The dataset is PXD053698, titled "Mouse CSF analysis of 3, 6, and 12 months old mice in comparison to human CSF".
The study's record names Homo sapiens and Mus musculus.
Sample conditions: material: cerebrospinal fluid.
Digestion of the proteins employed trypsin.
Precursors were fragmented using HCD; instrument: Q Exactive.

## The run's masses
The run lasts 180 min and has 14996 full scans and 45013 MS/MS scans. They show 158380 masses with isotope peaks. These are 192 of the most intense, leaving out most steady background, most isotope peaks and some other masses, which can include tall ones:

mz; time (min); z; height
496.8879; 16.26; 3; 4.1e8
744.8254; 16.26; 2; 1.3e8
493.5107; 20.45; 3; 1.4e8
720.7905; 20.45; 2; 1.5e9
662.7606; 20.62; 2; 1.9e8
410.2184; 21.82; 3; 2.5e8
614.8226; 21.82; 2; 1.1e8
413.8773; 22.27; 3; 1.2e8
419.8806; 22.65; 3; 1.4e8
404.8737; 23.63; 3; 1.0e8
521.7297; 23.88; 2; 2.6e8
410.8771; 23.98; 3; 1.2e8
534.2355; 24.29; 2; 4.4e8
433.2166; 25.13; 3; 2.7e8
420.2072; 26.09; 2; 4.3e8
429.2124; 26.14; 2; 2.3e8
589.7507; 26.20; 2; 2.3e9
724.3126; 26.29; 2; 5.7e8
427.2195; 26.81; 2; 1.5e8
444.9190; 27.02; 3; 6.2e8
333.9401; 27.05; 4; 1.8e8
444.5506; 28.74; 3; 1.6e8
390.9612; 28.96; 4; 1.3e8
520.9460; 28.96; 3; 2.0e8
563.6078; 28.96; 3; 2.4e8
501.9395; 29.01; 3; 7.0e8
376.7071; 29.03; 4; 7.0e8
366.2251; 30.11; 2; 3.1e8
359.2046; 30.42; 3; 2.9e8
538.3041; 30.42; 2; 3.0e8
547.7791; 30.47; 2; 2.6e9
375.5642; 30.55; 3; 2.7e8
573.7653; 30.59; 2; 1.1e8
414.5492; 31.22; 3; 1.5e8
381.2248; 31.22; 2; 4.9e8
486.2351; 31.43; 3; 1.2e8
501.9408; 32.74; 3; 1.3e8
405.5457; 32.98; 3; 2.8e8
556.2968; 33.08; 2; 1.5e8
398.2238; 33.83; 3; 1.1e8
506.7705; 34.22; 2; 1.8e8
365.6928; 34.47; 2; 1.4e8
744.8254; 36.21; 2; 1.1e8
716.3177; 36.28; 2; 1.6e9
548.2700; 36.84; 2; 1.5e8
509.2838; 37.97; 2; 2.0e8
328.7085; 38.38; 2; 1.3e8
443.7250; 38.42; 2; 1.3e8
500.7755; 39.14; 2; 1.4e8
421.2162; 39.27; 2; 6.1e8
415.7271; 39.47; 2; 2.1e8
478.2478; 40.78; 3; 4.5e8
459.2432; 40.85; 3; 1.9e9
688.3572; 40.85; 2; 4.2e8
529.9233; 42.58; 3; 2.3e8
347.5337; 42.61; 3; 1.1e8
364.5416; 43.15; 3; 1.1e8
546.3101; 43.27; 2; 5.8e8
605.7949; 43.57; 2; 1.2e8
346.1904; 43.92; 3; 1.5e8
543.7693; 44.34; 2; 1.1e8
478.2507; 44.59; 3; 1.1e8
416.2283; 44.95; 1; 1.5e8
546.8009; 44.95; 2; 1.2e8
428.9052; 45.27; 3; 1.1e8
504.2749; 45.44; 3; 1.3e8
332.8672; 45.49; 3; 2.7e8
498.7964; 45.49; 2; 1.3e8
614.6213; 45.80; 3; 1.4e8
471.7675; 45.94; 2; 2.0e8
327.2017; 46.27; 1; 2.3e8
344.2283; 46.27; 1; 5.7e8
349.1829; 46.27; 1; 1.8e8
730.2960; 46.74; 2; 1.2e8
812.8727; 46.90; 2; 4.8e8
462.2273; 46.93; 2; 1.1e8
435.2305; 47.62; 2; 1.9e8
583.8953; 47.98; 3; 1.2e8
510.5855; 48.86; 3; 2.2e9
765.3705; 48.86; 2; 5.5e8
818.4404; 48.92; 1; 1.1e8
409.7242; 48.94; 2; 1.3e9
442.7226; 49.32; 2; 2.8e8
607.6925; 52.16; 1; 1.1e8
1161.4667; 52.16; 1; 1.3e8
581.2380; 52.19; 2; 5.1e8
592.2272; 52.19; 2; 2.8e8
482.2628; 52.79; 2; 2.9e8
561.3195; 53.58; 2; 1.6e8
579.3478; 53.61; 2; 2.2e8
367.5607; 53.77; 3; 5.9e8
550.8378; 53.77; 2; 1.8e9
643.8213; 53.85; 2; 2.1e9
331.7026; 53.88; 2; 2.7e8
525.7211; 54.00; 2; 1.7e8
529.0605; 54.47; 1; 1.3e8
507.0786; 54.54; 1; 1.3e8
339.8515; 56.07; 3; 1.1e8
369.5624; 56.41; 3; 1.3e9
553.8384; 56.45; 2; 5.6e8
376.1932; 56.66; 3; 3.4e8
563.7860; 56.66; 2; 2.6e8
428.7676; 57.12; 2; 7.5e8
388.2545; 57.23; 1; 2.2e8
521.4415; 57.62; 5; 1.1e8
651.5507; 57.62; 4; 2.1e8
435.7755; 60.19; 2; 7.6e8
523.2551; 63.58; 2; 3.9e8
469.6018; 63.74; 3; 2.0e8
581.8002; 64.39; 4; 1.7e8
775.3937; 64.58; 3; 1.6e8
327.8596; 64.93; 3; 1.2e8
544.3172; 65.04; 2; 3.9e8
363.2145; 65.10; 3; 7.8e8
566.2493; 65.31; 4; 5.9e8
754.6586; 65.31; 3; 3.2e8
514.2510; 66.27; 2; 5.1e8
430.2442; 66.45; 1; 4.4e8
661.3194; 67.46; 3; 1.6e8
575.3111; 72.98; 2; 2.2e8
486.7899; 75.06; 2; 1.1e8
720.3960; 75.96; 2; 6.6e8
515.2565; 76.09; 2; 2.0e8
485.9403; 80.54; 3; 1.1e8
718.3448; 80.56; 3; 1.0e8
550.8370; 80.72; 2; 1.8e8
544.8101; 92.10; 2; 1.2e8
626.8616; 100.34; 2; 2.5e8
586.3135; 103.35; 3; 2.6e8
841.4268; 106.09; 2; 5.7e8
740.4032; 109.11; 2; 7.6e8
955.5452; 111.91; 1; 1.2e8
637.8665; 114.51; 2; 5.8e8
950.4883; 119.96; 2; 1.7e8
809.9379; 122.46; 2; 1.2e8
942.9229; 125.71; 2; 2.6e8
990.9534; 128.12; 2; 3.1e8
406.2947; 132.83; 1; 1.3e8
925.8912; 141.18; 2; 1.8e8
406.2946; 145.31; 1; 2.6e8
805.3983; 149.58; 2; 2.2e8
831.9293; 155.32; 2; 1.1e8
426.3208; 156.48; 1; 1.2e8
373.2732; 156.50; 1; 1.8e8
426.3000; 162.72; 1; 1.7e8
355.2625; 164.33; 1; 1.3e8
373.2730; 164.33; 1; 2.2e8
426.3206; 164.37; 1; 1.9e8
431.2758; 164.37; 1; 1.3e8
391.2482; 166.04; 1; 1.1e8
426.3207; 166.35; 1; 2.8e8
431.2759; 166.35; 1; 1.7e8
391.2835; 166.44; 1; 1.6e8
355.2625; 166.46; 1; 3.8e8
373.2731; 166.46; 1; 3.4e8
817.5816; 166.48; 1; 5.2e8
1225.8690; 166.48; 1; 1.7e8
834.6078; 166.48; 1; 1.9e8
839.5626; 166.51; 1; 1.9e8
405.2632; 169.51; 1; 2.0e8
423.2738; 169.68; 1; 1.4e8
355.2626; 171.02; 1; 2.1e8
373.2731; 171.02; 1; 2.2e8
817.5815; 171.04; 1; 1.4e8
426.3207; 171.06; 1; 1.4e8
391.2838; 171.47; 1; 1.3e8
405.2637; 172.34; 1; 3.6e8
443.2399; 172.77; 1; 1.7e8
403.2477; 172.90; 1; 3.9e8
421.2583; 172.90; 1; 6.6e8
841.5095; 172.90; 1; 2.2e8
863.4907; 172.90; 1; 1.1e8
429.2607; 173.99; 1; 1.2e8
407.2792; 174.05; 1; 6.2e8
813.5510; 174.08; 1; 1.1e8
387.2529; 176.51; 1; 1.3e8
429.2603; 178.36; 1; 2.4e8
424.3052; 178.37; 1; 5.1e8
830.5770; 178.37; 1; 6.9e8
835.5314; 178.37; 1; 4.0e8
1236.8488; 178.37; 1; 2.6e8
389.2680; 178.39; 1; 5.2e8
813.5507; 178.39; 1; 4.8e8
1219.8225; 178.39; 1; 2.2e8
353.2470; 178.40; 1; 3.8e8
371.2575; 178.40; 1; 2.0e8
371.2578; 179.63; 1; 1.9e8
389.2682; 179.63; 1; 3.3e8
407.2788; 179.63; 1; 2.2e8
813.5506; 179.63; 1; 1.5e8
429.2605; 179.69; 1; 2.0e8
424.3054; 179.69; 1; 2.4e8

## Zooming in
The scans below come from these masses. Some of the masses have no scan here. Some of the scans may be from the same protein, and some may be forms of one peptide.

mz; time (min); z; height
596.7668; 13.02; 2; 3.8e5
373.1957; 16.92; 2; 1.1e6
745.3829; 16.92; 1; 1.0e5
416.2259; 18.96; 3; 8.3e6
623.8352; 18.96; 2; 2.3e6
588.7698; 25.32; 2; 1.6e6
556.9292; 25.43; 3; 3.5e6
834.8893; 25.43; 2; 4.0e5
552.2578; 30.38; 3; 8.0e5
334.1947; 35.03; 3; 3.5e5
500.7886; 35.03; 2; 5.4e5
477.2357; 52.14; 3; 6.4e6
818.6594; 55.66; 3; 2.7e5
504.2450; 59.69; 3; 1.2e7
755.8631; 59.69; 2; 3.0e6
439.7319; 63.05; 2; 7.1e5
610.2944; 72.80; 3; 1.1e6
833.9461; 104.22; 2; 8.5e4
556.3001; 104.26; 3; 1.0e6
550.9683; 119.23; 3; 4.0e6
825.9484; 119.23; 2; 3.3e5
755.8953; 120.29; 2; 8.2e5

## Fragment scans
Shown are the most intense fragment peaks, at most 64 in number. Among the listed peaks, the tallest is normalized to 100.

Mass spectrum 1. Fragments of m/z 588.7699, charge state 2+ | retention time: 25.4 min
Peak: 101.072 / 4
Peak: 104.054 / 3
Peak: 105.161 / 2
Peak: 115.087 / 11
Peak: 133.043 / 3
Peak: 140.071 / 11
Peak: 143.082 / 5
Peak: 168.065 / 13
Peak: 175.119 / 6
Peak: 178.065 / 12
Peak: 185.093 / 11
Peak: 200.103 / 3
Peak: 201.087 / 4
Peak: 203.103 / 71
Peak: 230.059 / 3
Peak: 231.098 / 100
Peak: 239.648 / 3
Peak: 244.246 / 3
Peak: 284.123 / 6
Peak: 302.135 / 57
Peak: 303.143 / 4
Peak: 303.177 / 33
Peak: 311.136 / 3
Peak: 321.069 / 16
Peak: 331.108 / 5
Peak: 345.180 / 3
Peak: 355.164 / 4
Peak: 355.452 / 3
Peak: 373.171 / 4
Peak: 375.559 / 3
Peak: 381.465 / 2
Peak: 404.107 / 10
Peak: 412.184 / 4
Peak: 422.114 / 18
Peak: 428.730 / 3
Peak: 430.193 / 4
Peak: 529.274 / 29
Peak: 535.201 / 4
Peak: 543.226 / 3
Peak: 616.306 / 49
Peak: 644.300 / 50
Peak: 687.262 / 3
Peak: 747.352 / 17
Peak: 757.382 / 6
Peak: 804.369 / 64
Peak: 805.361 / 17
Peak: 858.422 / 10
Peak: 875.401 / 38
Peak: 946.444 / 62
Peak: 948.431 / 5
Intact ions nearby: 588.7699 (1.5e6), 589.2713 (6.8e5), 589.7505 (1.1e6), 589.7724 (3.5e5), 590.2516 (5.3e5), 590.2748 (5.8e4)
Peaks accounted for: y1 = 175.119 | y3 = 303.177 | y5 = 529.274 | y6 = 616.306 | y7 = 747.352 | y8 = 804.369 | y9 = 875.401 | y10 = 946.444 | b2 = 231.098 | b3 = 302.135 | b4 = 373.171 | b5 = 430.193 | b3-H2O = 284.123 | b4-H2O = 355.164 | b5-H2O = 412.184 | b6-H2O = 543.226 | a2 = 203.103 | a4 = 345.180 | int(AA-CO) = 115.087 | int(AA) = 143.082 | int(SP) = 185.093 | int(AAG) = 200.103 | int(EA) = 201.087 | imm. M = 104.054
Candidates: {"TEAAGMSPEGAR": "very strong"}
Protein: VPS10 domain-containing receptor SorCS3 (Sorcs3, Q8VI51)

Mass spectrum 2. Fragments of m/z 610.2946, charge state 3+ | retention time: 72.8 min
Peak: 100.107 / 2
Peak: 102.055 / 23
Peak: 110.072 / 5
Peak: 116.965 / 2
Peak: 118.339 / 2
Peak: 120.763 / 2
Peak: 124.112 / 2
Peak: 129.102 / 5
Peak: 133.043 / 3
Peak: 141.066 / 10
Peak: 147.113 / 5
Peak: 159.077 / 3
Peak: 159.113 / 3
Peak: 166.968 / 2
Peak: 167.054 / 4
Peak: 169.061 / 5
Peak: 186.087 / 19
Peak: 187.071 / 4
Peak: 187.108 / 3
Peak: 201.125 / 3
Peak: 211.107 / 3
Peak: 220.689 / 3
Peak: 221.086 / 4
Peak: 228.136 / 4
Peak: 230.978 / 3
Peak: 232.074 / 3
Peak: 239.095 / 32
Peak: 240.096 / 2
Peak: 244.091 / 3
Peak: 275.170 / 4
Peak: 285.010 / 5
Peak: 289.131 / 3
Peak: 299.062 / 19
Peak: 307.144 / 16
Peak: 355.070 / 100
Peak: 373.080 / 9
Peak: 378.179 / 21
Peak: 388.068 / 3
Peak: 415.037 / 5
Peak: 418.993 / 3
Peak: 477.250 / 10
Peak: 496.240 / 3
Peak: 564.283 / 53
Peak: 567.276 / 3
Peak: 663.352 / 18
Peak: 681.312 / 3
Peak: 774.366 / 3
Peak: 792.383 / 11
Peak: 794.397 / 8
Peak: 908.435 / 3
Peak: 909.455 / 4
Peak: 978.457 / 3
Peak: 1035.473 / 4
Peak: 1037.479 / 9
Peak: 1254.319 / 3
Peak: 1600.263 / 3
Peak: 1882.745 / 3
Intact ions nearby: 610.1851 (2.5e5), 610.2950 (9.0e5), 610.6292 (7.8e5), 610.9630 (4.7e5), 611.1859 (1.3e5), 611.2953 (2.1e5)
Peaks accounted for: y1 = 147.113 | y2 = 307.144 | y3 = 378.179 | y4 = 477.250 | y5 = 564.283 | y6 = 663.352 | y7 = 792.383 | y9 = 978.457 | y10 = 1035.473 | b2 = 186.087 | b5 = 567.276 | b6 = 681.312 | b7 = 794.397 | b9 = 908.435 | b10 = 1037.479 | y1-H2O = 129.102 | y2-H2O = 289.131 | b2-NH3 = 169.061 | int(LGG) = 228.136 | int(GGE) = 244.091 | imm. E = 102.055 | imm. H = 110.072 | imm. C(cam) = 133.043
Candidates: {"ANLMHNLGGEEVSVAC(cam)K": "very strong"}
Protein: Alpha-2-HS-glycoprotein (Ahsg, P29699)

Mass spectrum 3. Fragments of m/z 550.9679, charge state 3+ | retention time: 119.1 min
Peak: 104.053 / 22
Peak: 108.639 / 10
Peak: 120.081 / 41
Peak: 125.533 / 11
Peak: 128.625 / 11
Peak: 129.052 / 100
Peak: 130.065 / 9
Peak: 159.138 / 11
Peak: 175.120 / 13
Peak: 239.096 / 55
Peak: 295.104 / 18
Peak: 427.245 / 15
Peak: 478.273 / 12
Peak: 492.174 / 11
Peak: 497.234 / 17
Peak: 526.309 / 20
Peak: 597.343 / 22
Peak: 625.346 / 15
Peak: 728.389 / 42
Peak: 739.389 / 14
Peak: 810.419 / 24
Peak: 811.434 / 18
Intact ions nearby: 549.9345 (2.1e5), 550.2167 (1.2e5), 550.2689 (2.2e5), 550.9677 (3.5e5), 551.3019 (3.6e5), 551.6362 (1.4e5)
Peaks accounted for: y1 = 175.120 | y4 = 478.273 | y5 = 625.346 | y6 = 739.389 | y7 = 810.419 | b4 = 427.245 | b5 = 526.309 | b6 = 597.343 | b7 = 728.389 | imm. M = 104.053 | imm. F = 120.081
Candidates: {"RAAQVAMIANFVGFR": "very strong"}
Protein: Angiotensinogen (Agt, P11859)

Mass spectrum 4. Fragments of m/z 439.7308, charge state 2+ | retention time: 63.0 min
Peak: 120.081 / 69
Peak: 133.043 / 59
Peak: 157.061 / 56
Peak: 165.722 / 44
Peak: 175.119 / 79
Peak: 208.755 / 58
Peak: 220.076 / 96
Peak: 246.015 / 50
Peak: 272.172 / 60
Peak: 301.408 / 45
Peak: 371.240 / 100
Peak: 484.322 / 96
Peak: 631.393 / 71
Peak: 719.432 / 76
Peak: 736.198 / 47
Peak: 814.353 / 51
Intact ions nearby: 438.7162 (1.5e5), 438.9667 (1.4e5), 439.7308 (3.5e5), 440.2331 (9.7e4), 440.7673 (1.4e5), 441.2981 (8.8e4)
Peaks accounted for: y1 = 175.119 | y2 = 272.172 | y3 = 371.240 | y4 = 484.322 | y5 = 631.393 | a1 = 133.043 | a2 = 220.076 | imm. F = 120.081
Candidates: {"C(cam)SFIVPR": "very strong"}
Protein: Peptidoglycan recognition protein 1 (Pglyrp1, O88593)

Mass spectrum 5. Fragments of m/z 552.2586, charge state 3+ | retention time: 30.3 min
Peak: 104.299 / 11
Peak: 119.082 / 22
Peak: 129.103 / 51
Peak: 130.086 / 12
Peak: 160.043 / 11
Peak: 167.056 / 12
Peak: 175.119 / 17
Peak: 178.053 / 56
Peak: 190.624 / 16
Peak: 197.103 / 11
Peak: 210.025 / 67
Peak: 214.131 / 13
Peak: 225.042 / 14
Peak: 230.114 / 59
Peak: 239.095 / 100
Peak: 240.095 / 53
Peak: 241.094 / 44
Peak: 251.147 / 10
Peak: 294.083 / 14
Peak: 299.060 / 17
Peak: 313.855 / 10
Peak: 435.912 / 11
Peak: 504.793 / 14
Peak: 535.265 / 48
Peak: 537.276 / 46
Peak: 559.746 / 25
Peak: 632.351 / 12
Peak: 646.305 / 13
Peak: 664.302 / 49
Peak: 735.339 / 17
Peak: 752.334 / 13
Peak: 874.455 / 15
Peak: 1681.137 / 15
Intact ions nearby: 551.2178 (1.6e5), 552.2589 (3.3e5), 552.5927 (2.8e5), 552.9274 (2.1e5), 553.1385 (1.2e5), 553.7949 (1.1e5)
Peaks accounted for: y1 = 175.119 | y4 = 535.265 | y5 = 664.302 | y6 = 735.339 | y10++ = 559.746 | b2 = 214.131 | b5 = 537.276 | y5-H2O = 646.305 | b2-NH3 = 197.103
Candidates: {"GRPPEPGDNAETQMR": "strong"}
Protein: Armadillo-like helical domain-containing protein 4 (Armh4, Q8BT18)

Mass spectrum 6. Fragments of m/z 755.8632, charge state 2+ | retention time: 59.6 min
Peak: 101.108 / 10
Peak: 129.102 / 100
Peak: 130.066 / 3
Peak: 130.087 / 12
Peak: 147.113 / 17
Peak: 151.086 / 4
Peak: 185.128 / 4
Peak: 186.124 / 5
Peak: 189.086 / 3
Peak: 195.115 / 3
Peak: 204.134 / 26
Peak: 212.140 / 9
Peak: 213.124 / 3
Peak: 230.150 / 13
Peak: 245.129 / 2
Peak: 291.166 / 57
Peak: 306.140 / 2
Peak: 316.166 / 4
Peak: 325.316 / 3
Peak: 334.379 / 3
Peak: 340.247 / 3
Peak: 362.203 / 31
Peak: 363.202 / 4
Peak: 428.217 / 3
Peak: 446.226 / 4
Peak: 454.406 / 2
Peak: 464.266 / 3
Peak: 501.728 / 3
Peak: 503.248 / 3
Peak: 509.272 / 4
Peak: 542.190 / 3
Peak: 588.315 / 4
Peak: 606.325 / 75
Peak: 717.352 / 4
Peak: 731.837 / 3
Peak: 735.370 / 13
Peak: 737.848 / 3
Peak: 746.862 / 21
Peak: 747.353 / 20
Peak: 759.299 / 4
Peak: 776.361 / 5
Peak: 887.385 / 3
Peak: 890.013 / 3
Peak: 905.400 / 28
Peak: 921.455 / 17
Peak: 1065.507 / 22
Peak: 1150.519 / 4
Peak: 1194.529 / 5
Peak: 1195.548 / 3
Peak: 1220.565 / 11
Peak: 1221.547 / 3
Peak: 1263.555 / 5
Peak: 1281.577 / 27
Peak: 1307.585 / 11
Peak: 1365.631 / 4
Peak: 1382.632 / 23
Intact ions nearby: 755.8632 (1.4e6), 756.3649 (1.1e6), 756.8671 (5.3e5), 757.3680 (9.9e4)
Peaks accounted for: y1 = 147.113 | y2 = 204.134 | y3 = 291.166 | y4 = 362.203 | y5 = 509.272 | y6 = 606.325 | y7 = 735.370 | y8 = 921.455 | y10 = 1065.507 | y11 = 1194.529 | y12 = 1281.577 | y13 = 1382.632 | b2 = 230.150 | b4 = 446.226 | b5 = 503.248 | b7 = 776.361 | b8 = 905.400 | b9++ = 501.728 | b11 = 1220.565 | b12 = 1307.585 | y1-H2O = 129.102 | y1-NH3 = 130.087 | y2-H2O = 186.124 | y6-H2O = 588.315 | y7-H2O = 717.352 | y12-H2O = 1263.555 | b2-H2O = 212.140 | b2-NH3 = 213.124 | b4-H2O = 428.217 | b8-H2O = 887.385 | a1 = 101.108 | parent-H2O++ = 746.862 | parent-NH3++ = 747.353 | int(TS) = 189.086 | int(PF) = 245.129 | int(PFA) = 316.166
Candidates: {"KTSEGSWEPFASGK": "very strong"}
Protein: Transthyretin (Ttr, P07309)

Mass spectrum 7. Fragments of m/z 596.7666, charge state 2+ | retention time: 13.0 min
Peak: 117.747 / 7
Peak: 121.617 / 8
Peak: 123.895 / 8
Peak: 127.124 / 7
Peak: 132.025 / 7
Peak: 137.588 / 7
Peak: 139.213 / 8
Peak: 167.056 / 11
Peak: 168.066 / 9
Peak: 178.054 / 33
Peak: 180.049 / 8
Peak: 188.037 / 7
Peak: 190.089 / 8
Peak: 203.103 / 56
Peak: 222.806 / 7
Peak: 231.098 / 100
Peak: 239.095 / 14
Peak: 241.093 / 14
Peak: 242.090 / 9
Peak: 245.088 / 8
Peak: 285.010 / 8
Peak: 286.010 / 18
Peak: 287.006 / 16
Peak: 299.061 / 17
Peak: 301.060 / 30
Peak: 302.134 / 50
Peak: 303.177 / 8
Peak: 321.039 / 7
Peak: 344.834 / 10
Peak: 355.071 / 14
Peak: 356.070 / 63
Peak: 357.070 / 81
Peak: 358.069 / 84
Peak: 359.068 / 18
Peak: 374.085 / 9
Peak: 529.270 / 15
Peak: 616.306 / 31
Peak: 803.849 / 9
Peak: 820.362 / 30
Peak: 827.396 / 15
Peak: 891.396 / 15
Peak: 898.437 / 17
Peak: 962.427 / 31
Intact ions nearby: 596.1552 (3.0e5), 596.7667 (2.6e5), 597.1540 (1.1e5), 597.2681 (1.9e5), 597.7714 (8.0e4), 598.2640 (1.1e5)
Compared with scan 1, this peptide measures about 15.99 Da heavier. The peaks in common include scan 1's b2, b3, y3, y5 and y6. Shifted by that mass: scan 1's y8 to 820.362, y9 to 891.396, y10 to 962.427.
Peaks accounted for: y3 = 303.177 | y5 = 529.270 | y6 = 616.306 | y8 = 820.362 | y9 = 891.396 | y10 = 962.427 | b2 = 231.098 | b3 = 302.134 | y9-CH4SO = 827.396 | y10-CH4SO = 898.437 | a2 = 203.103
Candidates: {"TEAAGM(ox)SPEGAR": "very strong"}
Protein: VPS10 domain-containing receptor SorCS3 (Sorcs3, Q8VI51)

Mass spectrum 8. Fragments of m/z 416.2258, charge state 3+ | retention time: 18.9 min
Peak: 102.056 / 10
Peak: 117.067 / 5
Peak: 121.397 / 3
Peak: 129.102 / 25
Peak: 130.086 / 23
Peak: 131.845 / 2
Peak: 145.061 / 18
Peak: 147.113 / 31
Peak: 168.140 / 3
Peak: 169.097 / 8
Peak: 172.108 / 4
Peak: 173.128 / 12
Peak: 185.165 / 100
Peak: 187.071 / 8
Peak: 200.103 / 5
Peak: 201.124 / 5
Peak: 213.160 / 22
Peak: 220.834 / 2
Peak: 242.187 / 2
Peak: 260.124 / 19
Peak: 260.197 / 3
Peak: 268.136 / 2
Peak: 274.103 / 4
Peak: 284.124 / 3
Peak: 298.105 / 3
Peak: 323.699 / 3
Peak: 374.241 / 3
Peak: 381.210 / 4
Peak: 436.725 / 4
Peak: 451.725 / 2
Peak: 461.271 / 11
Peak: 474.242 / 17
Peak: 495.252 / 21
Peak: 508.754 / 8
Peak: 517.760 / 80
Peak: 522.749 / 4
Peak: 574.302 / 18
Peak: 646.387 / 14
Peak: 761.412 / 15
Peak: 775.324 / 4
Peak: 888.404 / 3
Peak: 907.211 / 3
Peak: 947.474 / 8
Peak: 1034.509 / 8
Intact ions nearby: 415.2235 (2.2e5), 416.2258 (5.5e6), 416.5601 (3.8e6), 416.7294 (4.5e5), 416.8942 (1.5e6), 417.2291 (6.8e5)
Peaks accounted for: y1 = 147.113 | y2 = 260.197 | y3 = 374.241 | y4 = 461.271 | y5 = 646.387 | y5++ = 323.699 | y6 = 761.412 | y6++ = 381.210 | y8 = 947.474 | y8++ = 474.242 | y9 = 1034.509 | y9++ = 517.760 | y10++ = 574.302 | b2 = 213.160 | y1-H2O = 129.102 | y1-NH3 = 130.086 | y2-H2O = 242.187 | y7-H2O++ = 436.725 | y9-H2O++ = 508.754 | a2 = 185.165 | int(SG-CO) = 117.067 | int(SG) = 145.061 | int(LS-CO) = 173.128 | int(GE) = 187.071 | int(LS) = 201.124 | int(SGE) = 274.103 | imm. E = 102.056
Candidates: {"VLSGEDK(cam)SNIK": "strong"}
Protein: Hemoglobin subunit alpha (Hba, P01942) (or a close relative)

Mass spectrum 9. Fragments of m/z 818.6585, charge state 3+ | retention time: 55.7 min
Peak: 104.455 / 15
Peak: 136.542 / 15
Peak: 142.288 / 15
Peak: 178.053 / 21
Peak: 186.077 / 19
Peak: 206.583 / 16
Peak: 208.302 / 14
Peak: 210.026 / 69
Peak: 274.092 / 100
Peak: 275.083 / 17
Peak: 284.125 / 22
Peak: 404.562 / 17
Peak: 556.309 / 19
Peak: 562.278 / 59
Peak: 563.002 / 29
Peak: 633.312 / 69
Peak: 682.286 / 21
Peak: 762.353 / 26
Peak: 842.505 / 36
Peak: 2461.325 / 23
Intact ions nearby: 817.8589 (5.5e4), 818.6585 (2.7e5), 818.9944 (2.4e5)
Peaks accounted for: y5 = 562.278 | y6 = 633.312 | y7 = 762.353 | y13++ = 682.286 | b3 = 275.083 | int(PAD) = 284.125
Candidates: {"GGC(cam)VEEEDAGSPADGC(cam)TEAGGC(cam)LR": "weak"}
Protein: Insulin-like growth factor-binding protein 6 (Igfbp6, P47880), if the peptide is right

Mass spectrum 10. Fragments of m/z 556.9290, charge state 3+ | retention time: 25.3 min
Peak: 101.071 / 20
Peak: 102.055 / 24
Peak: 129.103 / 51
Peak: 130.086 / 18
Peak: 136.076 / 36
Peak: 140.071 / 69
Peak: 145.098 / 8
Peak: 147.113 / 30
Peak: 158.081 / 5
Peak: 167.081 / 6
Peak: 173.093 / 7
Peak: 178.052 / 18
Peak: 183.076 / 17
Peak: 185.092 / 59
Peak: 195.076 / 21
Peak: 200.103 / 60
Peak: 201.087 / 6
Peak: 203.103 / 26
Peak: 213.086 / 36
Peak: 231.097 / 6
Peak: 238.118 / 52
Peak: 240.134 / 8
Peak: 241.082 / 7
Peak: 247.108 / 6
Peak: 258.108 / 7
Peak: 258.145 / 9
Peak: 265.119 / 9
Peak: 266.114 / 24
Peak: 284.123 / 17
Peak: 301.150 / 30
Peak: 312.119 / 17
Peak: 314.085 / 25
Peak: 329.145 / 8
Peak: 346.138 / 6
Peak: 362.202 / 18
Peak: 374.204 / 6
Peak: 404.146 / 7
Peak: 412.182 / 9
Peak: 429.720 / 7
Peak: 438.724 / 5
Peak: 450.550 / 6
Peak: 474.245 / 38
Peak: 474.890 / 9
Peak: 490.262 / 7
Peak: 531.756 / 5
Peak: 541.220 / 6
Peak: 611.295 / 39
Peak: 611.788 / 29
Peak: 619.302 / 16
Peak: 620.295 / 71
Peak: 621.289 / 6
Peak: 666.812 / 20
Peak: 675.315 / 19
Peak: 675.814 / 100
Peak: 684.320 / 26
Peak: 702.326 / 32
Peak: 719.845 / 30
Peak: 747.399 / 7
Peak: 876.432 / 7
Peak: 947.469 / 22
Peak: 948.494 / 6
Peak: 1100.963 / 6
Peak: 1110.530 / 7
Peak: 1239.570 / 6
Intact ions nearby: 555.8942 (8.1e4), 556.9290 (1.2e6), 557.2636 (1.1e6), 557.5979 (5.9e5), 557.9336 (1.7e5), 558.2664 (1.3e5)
Peaks accounted for: y1 = 147.113 | y3 = 362.202 | y4 = 490.262 | y5 = 619.302 | y6 = 747.399 | y6++ = 374.204 | y7 = 876.432 | y7++ = 438.724 | y8 = 947.469 | y8++ = 474.245 | y9 = 1110.530 | y10 = 1239.570 | y10++ = 620.295 | y11++ = 684.320 | y12++ = 719.845 | b2 = 231.097 | y1-H2O = 129.103 | y1-NH3 = 130.086 | y2-NH3 = 258.145 | y3-NH3++ = 173.093 | y5-H2O++ = 301.150 | y7-H2O++ = 429.720 | y10-H2O++ = 611.295 | y10-NH3++ = 611.788 | y11-H2O++ = 675.315 | y11-NH3++ = 675.814 | b2-H2O = 213.086 | b3-H2O = 284.123 | b4-H2O = 412.182 | b5-H2O = 541.220 | a1 = 102.055 | a2 = 203.103 | int(AE-H2O) = 183.076 | int(AQ) = 200.103 | int(AE) = 201.087 | int(QE) = 258.108 | int(AQE) = 329.145 | imm. Q = 101.071 | imm. Y = 136.076
Candidates: {"ETAQEYAEKEQSQK": "very strong"}
Protein: Armadillo-like helical domain-containing protein 4 (Armh4, Q8BT18)

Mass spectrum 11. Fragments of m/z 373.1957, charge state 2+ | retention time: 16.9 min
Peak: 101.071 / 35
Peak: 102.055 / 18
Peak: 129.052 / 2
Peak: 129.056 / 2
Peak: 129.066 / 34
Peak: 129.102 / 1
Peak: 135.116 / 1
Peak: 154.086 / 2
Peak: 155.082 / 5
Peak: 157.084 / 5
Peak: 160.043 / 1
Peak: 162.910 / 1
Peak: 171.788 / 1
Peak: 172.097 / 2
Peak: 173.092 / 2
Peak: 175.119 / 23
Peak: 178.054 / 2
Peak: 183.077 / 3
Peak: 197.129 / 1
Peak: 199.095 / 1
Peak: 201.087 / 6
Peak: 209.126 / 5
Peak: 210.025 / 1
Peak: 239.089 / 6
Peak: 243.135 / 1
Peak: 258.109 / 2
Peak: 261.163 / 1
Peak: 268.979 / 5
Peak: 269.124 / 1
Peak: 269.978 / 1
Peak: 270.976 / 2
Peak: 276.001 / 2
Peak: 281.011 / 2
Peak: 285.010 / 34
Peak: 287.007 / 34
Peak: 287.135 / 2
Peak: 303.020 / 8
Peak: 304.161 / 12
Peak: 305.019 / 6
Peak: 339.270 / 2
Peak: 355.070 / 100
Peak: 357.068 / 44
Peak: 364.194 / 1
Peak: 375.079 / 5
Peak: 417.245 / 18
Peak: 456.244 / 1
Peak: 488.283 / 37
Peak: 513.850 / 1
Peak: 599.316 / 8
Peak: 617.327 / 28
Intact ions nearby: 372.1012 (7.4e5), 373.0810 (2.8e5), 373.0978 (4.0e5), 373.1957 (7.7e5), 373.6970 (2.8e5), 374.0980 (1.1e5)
Peaks accounted for: y1 = 175.119 | y2 = 304.161 | y3 = 417.245 | y4 = 488.283 | y5 = 617.327 | b2 = 129.066 | b3 = 258.109 | y2-NH3 = 287.135 | y5-H2O = 599.316 | a2 = 101.071 | parent-H2O++ = 364.194 | imm. E = 102.055
Candidates: {"GAEALER": "very strong"}
Protein: Hemoglobin subunit alpha (Hba, P01942) (or a close relative)

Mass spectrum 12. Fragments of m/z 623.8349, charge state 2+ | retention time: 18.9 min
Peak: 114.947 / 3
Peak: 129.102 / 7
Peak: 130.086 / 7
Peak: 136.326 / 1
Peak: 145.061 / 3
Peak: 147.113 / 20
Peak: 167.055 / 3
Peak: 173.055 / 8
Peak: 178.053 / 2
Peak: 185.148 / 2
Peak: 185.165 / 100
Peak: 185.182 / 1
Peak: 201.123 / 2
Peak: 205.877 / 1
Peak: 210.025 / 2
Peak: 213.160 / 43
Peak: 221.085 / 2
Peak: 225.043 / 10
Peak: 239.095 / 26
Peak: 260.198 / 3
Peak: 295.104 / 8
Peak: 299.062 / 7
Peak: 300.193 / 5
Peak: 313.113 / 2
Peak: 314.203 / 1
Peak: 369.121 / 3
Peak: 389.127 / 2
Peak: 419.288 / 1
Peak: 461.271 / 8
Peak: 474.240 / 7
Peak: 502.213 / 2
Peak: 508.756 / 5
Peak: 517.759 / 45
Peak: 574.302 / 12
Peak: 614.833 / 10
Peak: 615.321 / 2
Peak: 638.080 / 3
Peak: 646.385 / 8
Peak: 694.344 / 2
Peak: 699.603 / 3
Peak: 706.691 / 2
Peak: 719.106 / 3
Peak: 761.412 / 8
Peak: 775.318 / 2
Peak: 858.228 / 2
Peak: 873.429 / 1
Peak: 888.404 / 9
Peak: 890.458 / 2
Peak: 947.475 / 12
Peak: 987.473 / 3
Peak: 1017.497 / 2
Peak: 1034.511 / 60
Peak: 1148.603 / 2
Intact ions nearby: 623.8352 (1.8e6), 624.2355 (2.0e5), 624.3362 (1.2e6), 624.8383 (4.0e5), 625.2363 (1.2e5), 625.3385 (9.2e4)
Same neutral mass as scan 8, in a different charge state and at about the same time. The peaks in common include that scan's y4, y5, y6, y8, y8++, y9, y9++ and y10++.
Peaks accounted for: y1 = 147.113 | y2 = 260.198 | y4 = 461.271 | y5 = 646.385 | y6 = 761.412 | y7 = 890.458 | y8 = 947.475 | y8++ = 474.240 | y9 = 1034.511 | y9++ = 517.759 | y10++ = 574.302 | b2 = 213.160 | b3 = 300.193 | b8 = 873.429 | b9 = 987.473 | y1-H2O = 129.102 | y1-NH3 = 130.086 | y9-NH3 = 1017.497 | y9-H2O++ = 508.756 | a2 = 185.165 | parent-H2O++ = 614.833 | parent-NH3++ = 615.321 | int(SG) = 145.061 | int(LS) = 201.123 | int(SGED) = 389.127
Candidates: {"VLSGEDK(cam)SNIK": "moderate"}
Protein: Hemoglobin subunit alpha (Hba, P01942) (or a close relative), if the peptide is right

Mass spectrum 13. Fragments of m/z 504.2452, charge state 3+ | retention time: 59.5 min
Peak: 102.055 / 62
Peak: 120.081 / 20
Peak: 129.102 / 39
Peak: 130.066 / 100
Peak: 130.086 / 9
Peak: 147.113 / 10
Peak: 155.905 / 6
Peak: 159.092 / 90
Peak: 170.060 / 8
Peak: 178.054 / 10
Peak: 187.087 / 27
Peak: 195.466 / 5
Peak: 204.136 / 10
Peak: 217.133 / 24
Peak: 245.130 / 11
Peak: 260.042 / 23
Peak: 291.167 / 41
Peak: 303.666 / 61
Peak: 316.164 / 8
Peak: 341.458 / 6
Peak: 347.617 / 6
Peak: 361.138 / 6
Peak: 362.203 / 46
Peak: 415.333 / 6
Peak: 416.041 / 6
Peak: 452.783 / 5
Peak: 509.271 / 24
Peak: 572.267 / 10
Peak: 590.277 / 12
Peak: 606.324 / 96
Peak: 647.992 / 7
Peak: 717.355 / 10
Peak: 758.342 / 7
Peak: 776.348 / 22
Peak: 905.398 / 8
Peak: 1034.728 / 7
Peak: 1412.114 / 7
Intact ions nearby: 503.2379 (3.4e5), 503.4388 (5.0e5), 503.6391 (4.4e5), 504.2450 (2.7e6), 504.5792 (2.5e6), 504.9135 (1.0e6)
The same neutral mass as scan 6, in a different charge state and at about the same time. The peaks in common include that scan's b7, b8, y1, y2, y3, y4, y5 and y6.
Peaks accounted for: y1 = 147.113 | y2 = 204.136 | y3 = 291.167 | y4 = 362.203 | y5 = 509.271 | y6 = 606.324 | y6++ = 303.666 | b3++ = 159.092 | b6 = 590.277 | b7 = 776.348 | b8 = 905.398 | y1-H2O = 129.102 | y1-NH3 = 130.086 | y7-H2O = 717.355 | b6-H2O = 572.267 | b7-H2O = 758.342 | int(PF-CO) = 217.133 | int(PF) = 245.130 | int(PFA) = 316.164 | int(SEGS) = 361.138 | imm. E = 102.055 | imm. F = 120.081
Candidates: {"KTSEGSWEPFASGK": "very strong"}
Protein: Transthyretin (Ttr, P07309)

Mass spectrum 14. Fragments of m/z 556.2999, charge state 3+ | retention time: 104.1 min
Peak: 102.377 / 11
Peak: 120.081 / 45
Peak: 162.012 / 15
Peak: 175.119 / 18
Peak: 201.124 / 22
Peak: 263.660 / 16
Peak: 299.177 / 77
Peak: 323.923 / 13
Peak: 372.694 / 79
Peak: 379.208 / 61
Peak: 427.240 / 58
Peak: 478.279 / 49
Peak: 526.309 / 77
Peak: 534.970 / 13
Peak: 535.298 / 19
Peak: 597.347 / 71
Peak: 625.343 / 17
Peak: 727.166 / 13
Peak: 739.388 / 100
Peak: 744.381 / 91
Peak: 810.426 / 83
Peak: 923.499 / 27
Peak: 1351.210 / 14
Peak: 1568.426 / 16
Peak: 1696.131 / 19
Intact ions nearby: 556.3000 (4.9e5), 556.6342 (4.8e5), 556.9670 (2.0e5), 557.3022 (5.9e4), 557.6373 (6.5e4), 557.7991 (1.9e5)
Against scan 3, this peptide measures about 16.00 Da heavier. Shared peaks include that scan's b4, b5, b6, y1, y4, y5, y6 and y7. Moved by the same mass: scan 3's b7 to 744.381.
Peaks accounted for: y1 = 175.119 | y3 = 379.208 | y4 = 478.279 | y5 = 625.343 | y6 = 739.388 | y7 = 810.426 | y8 = 923.499 | b4 = 427.240 | b5 = 526.309 | b5++ = 263.660 | b6 = 597.347 | b7 = 744.381 | b7++ = 372.694 | parent-CH4SO+++ = 534.970 | imm. F = 120.081
Candidates: {"RAAQVAM(ox)IANFVGFR": "very strong"}
Protein: Angiotensinogen (Agt, P11859)

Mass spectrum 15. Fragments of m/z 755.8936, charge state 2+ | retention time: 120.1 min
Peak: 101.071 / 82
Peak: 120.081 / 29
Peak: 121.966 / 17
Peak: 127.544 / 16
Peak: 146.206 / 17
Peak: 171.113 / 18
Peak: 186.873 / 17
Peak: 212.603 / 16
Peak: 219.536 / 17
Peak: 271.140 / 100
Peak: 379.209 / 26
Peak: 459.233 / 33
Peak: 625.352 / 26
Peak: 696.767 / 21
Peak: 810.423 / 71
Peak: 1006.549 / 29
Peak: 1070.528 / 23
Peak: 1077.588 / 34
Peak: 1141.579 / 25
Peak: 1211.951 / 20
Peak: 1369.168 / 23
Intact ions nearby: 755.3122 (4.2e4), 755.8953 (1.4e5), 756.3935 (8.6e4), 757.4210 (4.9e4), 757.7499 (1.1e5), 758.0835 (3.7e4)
Against scan 14, the neutral mass is about 156.11 Da lighter. Recurring here: that scan's y3, y5 and y7. Shifted by that mass: that scan's b4 to 271.140 (b3 here).
Peaks accounted for: y3 = 379.209 | y5 = 625.352 | y7 = 810.423 | y10 = 1141.579 | b3 = 271.140 | y9-CH4SO = 1006.549 | y10-CH4SO = 1077.588 | int(VA) = 171.113 | imm. Q = 101.071 | imm. F = 120.081
Candidates: {"AAQVAM(ox)IANFVGFR": "strong"}
Protein: Angiotensinogen (Agt, P11859)

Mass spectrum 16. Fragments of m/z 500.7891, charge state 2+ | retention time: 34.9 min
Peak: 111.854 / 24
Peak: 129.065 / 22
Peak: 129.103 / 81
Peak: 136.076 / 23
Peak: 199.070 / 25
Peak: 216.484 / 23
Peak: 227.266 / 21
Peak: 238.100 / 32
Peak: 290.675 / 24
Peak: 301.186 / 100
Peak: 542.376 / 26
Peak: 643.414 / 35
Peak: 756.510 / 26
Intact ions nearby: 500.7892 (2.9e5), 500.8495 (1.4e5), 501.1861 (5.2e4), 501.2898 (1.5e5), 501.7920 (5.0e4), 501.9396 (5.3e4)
Peaks accounted for: y3 = 301.186 | y5 = 542.376 | y6 = 643.414 | y7 = 756.510 | y1-H2O = 129.103
Candidates: {"EDLTLKPGK": "very strong"}
Protein: Melanoma-derived growth regulatory protein (Mia, Q61865)

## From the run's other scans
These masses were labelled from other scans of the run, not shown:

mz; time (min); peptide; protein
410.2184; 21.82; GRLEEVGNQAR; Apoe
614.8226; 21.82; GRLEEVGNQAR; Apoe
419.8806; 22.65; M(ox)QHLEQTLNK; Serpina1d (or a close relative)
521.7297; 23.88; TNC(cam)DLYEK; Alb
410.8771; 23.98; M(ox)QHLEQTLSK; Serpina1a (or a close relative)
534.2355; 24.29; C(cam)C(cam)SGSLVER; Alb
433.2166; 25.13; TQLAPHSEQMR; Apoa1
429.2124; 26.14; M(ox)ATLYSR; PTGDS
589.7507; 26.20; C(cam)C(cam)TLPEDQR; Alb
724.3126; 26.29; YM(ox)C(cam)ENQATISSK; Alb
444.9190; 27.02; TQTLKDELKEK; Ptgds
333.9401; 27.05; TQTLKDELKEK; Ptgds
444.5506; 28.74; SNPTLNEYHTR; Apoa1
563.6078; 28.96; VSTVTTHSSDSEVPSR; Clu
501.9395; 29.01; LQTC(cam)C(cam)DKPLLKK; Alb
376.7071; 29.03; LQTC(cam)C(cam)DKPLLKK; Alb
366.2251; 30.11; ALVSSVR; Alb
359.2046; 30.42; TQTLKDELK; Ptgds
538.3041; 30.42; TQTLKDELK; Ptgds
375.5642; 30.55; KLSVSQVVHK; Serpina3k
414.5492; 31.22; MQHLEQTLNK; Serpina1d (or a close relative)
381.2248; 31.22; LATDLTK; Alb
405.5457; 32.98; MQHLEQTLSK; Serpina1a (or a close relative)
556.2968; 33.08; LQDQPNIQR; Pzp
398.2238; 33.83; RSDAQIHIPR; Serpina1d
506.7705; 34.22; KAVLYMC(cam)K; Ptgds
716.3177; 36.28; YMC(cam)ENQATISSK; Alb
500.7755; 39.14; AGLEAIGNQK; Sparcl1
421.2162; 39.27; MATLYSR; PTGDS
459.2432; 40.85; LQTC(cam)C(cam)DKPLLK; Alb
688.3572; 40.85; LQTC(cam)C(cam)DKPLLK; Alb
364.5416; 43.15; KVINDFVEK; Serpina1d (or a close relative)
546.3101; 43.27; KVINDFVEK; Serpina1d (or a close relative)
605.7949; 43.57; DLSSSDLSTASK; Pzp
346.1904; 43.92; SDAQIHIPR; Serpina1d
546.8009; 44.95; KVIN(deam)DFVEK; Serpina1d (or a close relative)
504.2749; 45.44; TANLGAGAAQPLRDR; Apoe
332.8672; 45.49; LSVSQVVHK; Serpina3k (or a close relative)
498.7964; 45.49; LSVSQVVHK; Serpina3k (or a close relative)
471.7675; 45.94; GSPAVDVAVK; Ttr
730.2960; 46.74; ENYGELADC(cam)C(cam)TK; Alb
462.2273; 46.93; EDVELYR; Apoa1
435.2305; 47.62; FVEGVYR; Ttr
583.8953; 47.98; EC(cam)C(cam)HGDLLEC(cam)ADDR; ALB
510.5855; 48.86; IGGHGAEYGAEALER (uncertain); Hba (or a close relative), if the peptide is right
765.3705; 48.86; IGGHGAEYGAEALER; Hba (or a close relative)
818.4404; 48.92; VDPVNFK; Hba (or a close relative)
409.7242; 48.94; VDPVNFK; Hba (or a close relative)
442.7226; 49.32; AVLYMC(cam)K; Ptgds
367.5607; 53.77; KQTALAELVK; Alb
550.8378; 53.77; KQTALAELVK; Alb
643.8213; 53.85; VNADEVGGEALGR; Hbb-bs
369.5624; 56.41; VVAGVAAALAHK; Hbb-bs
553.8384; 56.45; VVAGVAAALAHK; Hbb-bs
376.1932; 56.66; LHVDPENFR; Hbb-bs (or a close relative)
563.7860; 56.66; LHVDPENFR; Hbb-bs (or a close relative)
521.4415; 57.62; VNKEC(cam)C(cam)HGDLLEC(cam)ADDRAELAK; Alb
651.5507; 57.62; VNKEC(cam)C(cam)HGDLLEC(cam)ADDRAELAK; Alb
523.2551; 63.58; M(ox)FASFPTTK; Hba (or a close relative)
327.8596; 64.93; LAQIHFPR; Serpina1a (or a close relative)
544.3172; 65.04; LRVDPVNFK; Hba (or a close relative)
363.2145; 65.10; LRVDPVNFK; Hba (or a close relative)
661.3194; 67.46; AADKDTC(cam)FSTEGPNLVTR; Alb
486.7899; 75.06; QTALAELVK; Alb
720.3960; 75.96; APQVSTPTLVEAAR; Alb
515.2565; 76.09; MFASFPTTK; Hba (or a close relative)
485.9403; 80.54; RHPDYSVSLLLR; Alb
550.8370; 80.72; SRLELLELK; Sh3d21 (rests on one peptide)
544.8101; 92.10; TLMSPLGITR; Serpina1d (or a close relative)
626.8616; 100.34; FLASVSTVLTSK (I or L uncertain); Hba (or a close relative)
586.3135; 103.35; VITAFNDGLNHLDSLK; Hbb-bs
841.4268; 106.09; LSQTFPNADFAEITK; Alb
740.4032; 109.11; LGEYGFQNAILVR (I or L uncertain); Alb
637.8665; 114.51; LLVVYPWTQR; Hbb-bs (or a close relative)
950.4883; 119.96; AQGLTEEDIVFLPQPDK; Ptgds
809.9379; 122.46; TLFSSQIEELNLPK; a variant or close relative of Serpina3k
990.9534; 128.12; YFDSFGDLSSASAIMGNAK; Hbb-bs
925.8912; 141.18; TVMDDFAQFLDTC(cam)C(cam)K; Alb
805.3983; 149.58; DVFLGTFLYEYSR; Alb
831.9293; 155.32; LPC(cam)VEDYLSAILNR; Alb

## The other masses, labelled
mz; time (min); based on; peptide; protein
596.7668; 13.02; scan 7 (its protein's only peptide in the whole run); TEAAGM(ox)SPEGAR; Sorcs3 (rests on one peptide)
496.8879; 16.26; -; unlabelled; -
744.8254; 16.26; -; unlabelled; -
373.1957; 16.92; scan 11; GAEALER; Hba (or a close relative)
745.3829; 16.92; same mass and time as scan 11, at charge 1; GAEALER; Hba (or a close relative)
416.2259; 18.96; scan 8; VLSGEDK(cam)SNIK; Hba (or a close relative)
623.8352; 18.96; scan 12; VLSGEDK(cam)SNIK (uncertain); Hba (or a close relative), if the peptide is right
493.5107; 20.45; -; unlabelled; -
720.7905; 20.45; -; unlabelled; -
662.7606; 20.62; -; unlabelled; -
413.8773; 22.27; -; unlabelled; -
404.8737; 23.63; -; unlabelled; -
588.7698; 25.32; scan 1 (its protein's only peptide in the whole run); TEAAGMSPEGAR; Sorcs3 (rests on one peptide)
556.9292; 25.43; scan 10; ETAQEYAEKEQSQK; Armh4
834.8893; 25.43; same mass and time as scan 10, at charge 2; ETAQEYAEKEQSQK; Armh4
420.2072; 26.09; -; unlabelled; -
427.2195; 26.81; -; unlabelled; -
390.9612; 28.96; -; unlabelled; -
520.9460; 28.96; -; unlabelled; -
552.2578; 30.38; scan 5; GRPPEPGDNAETQMR; Armh4
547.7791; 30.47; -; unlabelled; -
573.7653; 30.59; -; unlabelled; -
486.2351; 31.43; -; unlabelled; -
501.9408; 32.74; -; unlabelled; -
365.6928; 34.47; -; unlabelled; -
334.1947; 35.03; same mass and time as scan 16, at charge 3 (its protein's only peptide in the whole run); EDLTLKPGK; Mia (rests on one peptide)
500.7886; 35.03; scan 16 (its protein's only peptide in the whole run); EDLTLKPGK; Mia (rests on one peptide)
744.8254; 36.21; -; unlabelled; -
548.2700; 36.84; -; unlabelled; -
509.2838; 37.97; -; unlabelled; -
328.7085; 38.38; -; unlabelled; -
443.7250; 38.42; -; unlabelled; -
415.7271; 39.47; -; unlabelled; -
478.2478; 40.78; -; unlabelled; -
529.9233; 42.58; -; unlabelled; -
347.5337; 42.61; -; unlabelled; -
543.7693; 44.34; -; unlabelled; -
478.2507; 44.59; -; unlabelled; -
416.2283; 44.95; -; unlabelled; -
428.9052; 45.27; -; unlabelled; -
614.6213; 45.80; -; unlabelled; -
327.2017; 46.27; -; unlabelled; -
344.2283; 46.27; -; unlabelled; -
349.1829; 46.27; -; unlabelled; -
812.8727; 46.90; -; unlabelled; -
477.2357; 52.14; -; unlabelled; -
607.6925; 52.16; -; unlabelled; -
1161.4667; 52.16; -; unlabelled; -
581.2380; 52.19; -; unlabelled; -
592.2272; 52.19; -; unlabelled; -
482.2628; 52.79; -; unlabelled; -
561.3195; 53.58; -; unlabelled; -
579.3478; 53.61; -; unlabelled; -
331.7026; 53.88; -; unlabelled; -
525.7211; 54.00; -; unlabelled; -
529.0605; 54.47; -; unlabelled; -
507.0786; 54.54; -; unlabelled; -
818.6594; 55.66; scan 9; GGC(cam)VEEEDAGSPADGC(cam)TEAGGC(cam)LR (uncertain); Igfbp6, if the peptide is right
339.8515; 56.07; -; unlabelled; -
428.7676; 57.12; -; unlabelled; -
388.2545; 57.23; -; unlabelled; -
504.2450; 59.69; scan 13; KTSEGSWEPFASGK; Ttr
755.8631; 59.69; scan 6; KTSEGSWEPFASGK; Ttr
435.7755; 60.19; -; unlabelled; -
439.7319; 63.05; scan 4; C(cam)SFIVPR; Pglyrp1
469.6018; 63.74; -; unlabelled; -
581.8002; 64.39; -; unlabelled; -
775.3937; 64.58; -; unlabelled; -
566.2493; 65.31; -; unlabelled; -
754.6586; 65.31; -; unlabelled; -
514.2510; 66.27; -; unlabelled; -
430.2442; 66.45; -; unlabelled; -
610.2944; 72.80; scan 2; ANLMHNLGGEEVSVAC(cam)K; Ahsg
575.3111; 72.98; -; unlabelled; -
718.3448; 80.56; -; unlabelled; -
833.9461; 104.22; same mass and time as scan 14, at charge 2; RAAQVAM(ox)IANFVGFR; Agt
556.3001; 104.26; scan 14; RAAQVAM(ox)IANFVGFR; Agt
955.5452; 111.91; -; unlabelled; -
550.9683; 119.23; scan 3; RAAQVAMIANFVGFR; Agt
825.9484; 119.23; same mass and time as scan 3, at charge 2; RAAQVAMIANFVGFR; Agt
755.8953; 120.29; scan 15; AAQVAM(ox)IANFVGFR; Agt
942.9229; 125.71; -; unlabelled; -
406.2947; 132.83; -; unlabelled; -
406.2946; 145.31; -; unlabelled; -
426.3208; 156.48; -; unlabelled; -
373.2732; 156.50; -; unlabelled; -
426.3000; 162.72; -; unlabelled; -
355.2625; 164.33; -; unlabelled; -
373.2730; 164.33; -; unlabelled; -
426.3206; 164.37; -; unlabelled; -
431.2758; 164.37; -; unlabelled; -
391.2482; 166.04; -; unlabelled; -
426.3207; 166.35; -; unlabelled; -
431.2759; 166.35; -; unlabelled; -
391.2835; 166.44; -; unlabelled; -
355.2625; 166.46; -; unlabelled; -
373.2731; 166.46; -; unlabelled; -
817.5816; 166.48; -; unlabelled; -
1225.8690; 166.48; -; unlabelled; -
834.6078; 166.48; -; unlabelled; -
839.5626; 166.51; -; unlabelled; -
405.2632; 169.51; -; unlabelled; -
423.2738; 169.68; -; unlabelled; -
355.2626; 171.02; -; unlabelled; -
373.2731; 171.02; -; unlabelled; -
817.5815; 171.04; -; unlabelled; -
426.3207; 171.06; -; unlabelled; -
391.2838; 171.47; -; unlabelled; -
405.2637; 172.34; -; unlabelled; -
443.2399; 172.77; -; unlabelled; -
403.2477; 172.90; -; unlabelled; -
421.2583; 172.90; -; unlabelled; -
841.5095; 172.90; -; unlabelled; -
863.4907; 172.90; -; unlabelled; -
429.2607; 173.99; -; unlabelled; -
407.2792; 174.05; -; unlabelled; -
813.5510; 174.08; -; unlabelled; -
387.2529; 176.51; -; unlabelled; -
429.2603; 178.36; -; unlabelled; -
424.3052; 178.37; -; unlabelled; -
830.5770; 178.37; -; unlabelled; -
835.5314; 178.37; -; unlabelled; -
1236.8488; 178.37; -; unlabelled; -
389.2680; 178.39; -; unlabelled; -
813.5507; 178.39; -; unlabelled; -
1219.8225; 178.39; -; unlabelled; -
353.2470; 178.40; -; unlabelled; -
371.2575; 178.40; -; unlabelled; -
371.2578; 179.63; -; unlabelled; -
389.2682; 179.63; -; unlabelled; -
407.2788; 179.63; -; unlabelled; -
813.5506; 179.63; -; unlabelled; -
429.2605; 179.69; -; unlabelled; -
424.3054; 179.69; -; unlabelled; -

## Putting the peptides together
- Scans 3, 14 and 15: 2 peptides of Angiotensinogen (Agt, P11859). These scans cover residues 93-107 of its 477 residues.
- Scans 5 and 10: 2 peptides of Armadillo-like helical domain-containing protein 4 (Armh4, Q8BT18). These scans cover residues 55-68 and 331-345 of its 775 residues.
- Scans 8 and 11: 2 peptides of Hemoglobin subunit alpha (Hba, P01942). These scans cover residues 2-12 and 26-32 of its 142 residues. 1 of the peptides could also come from a close relative. Scan 12 may belong here too.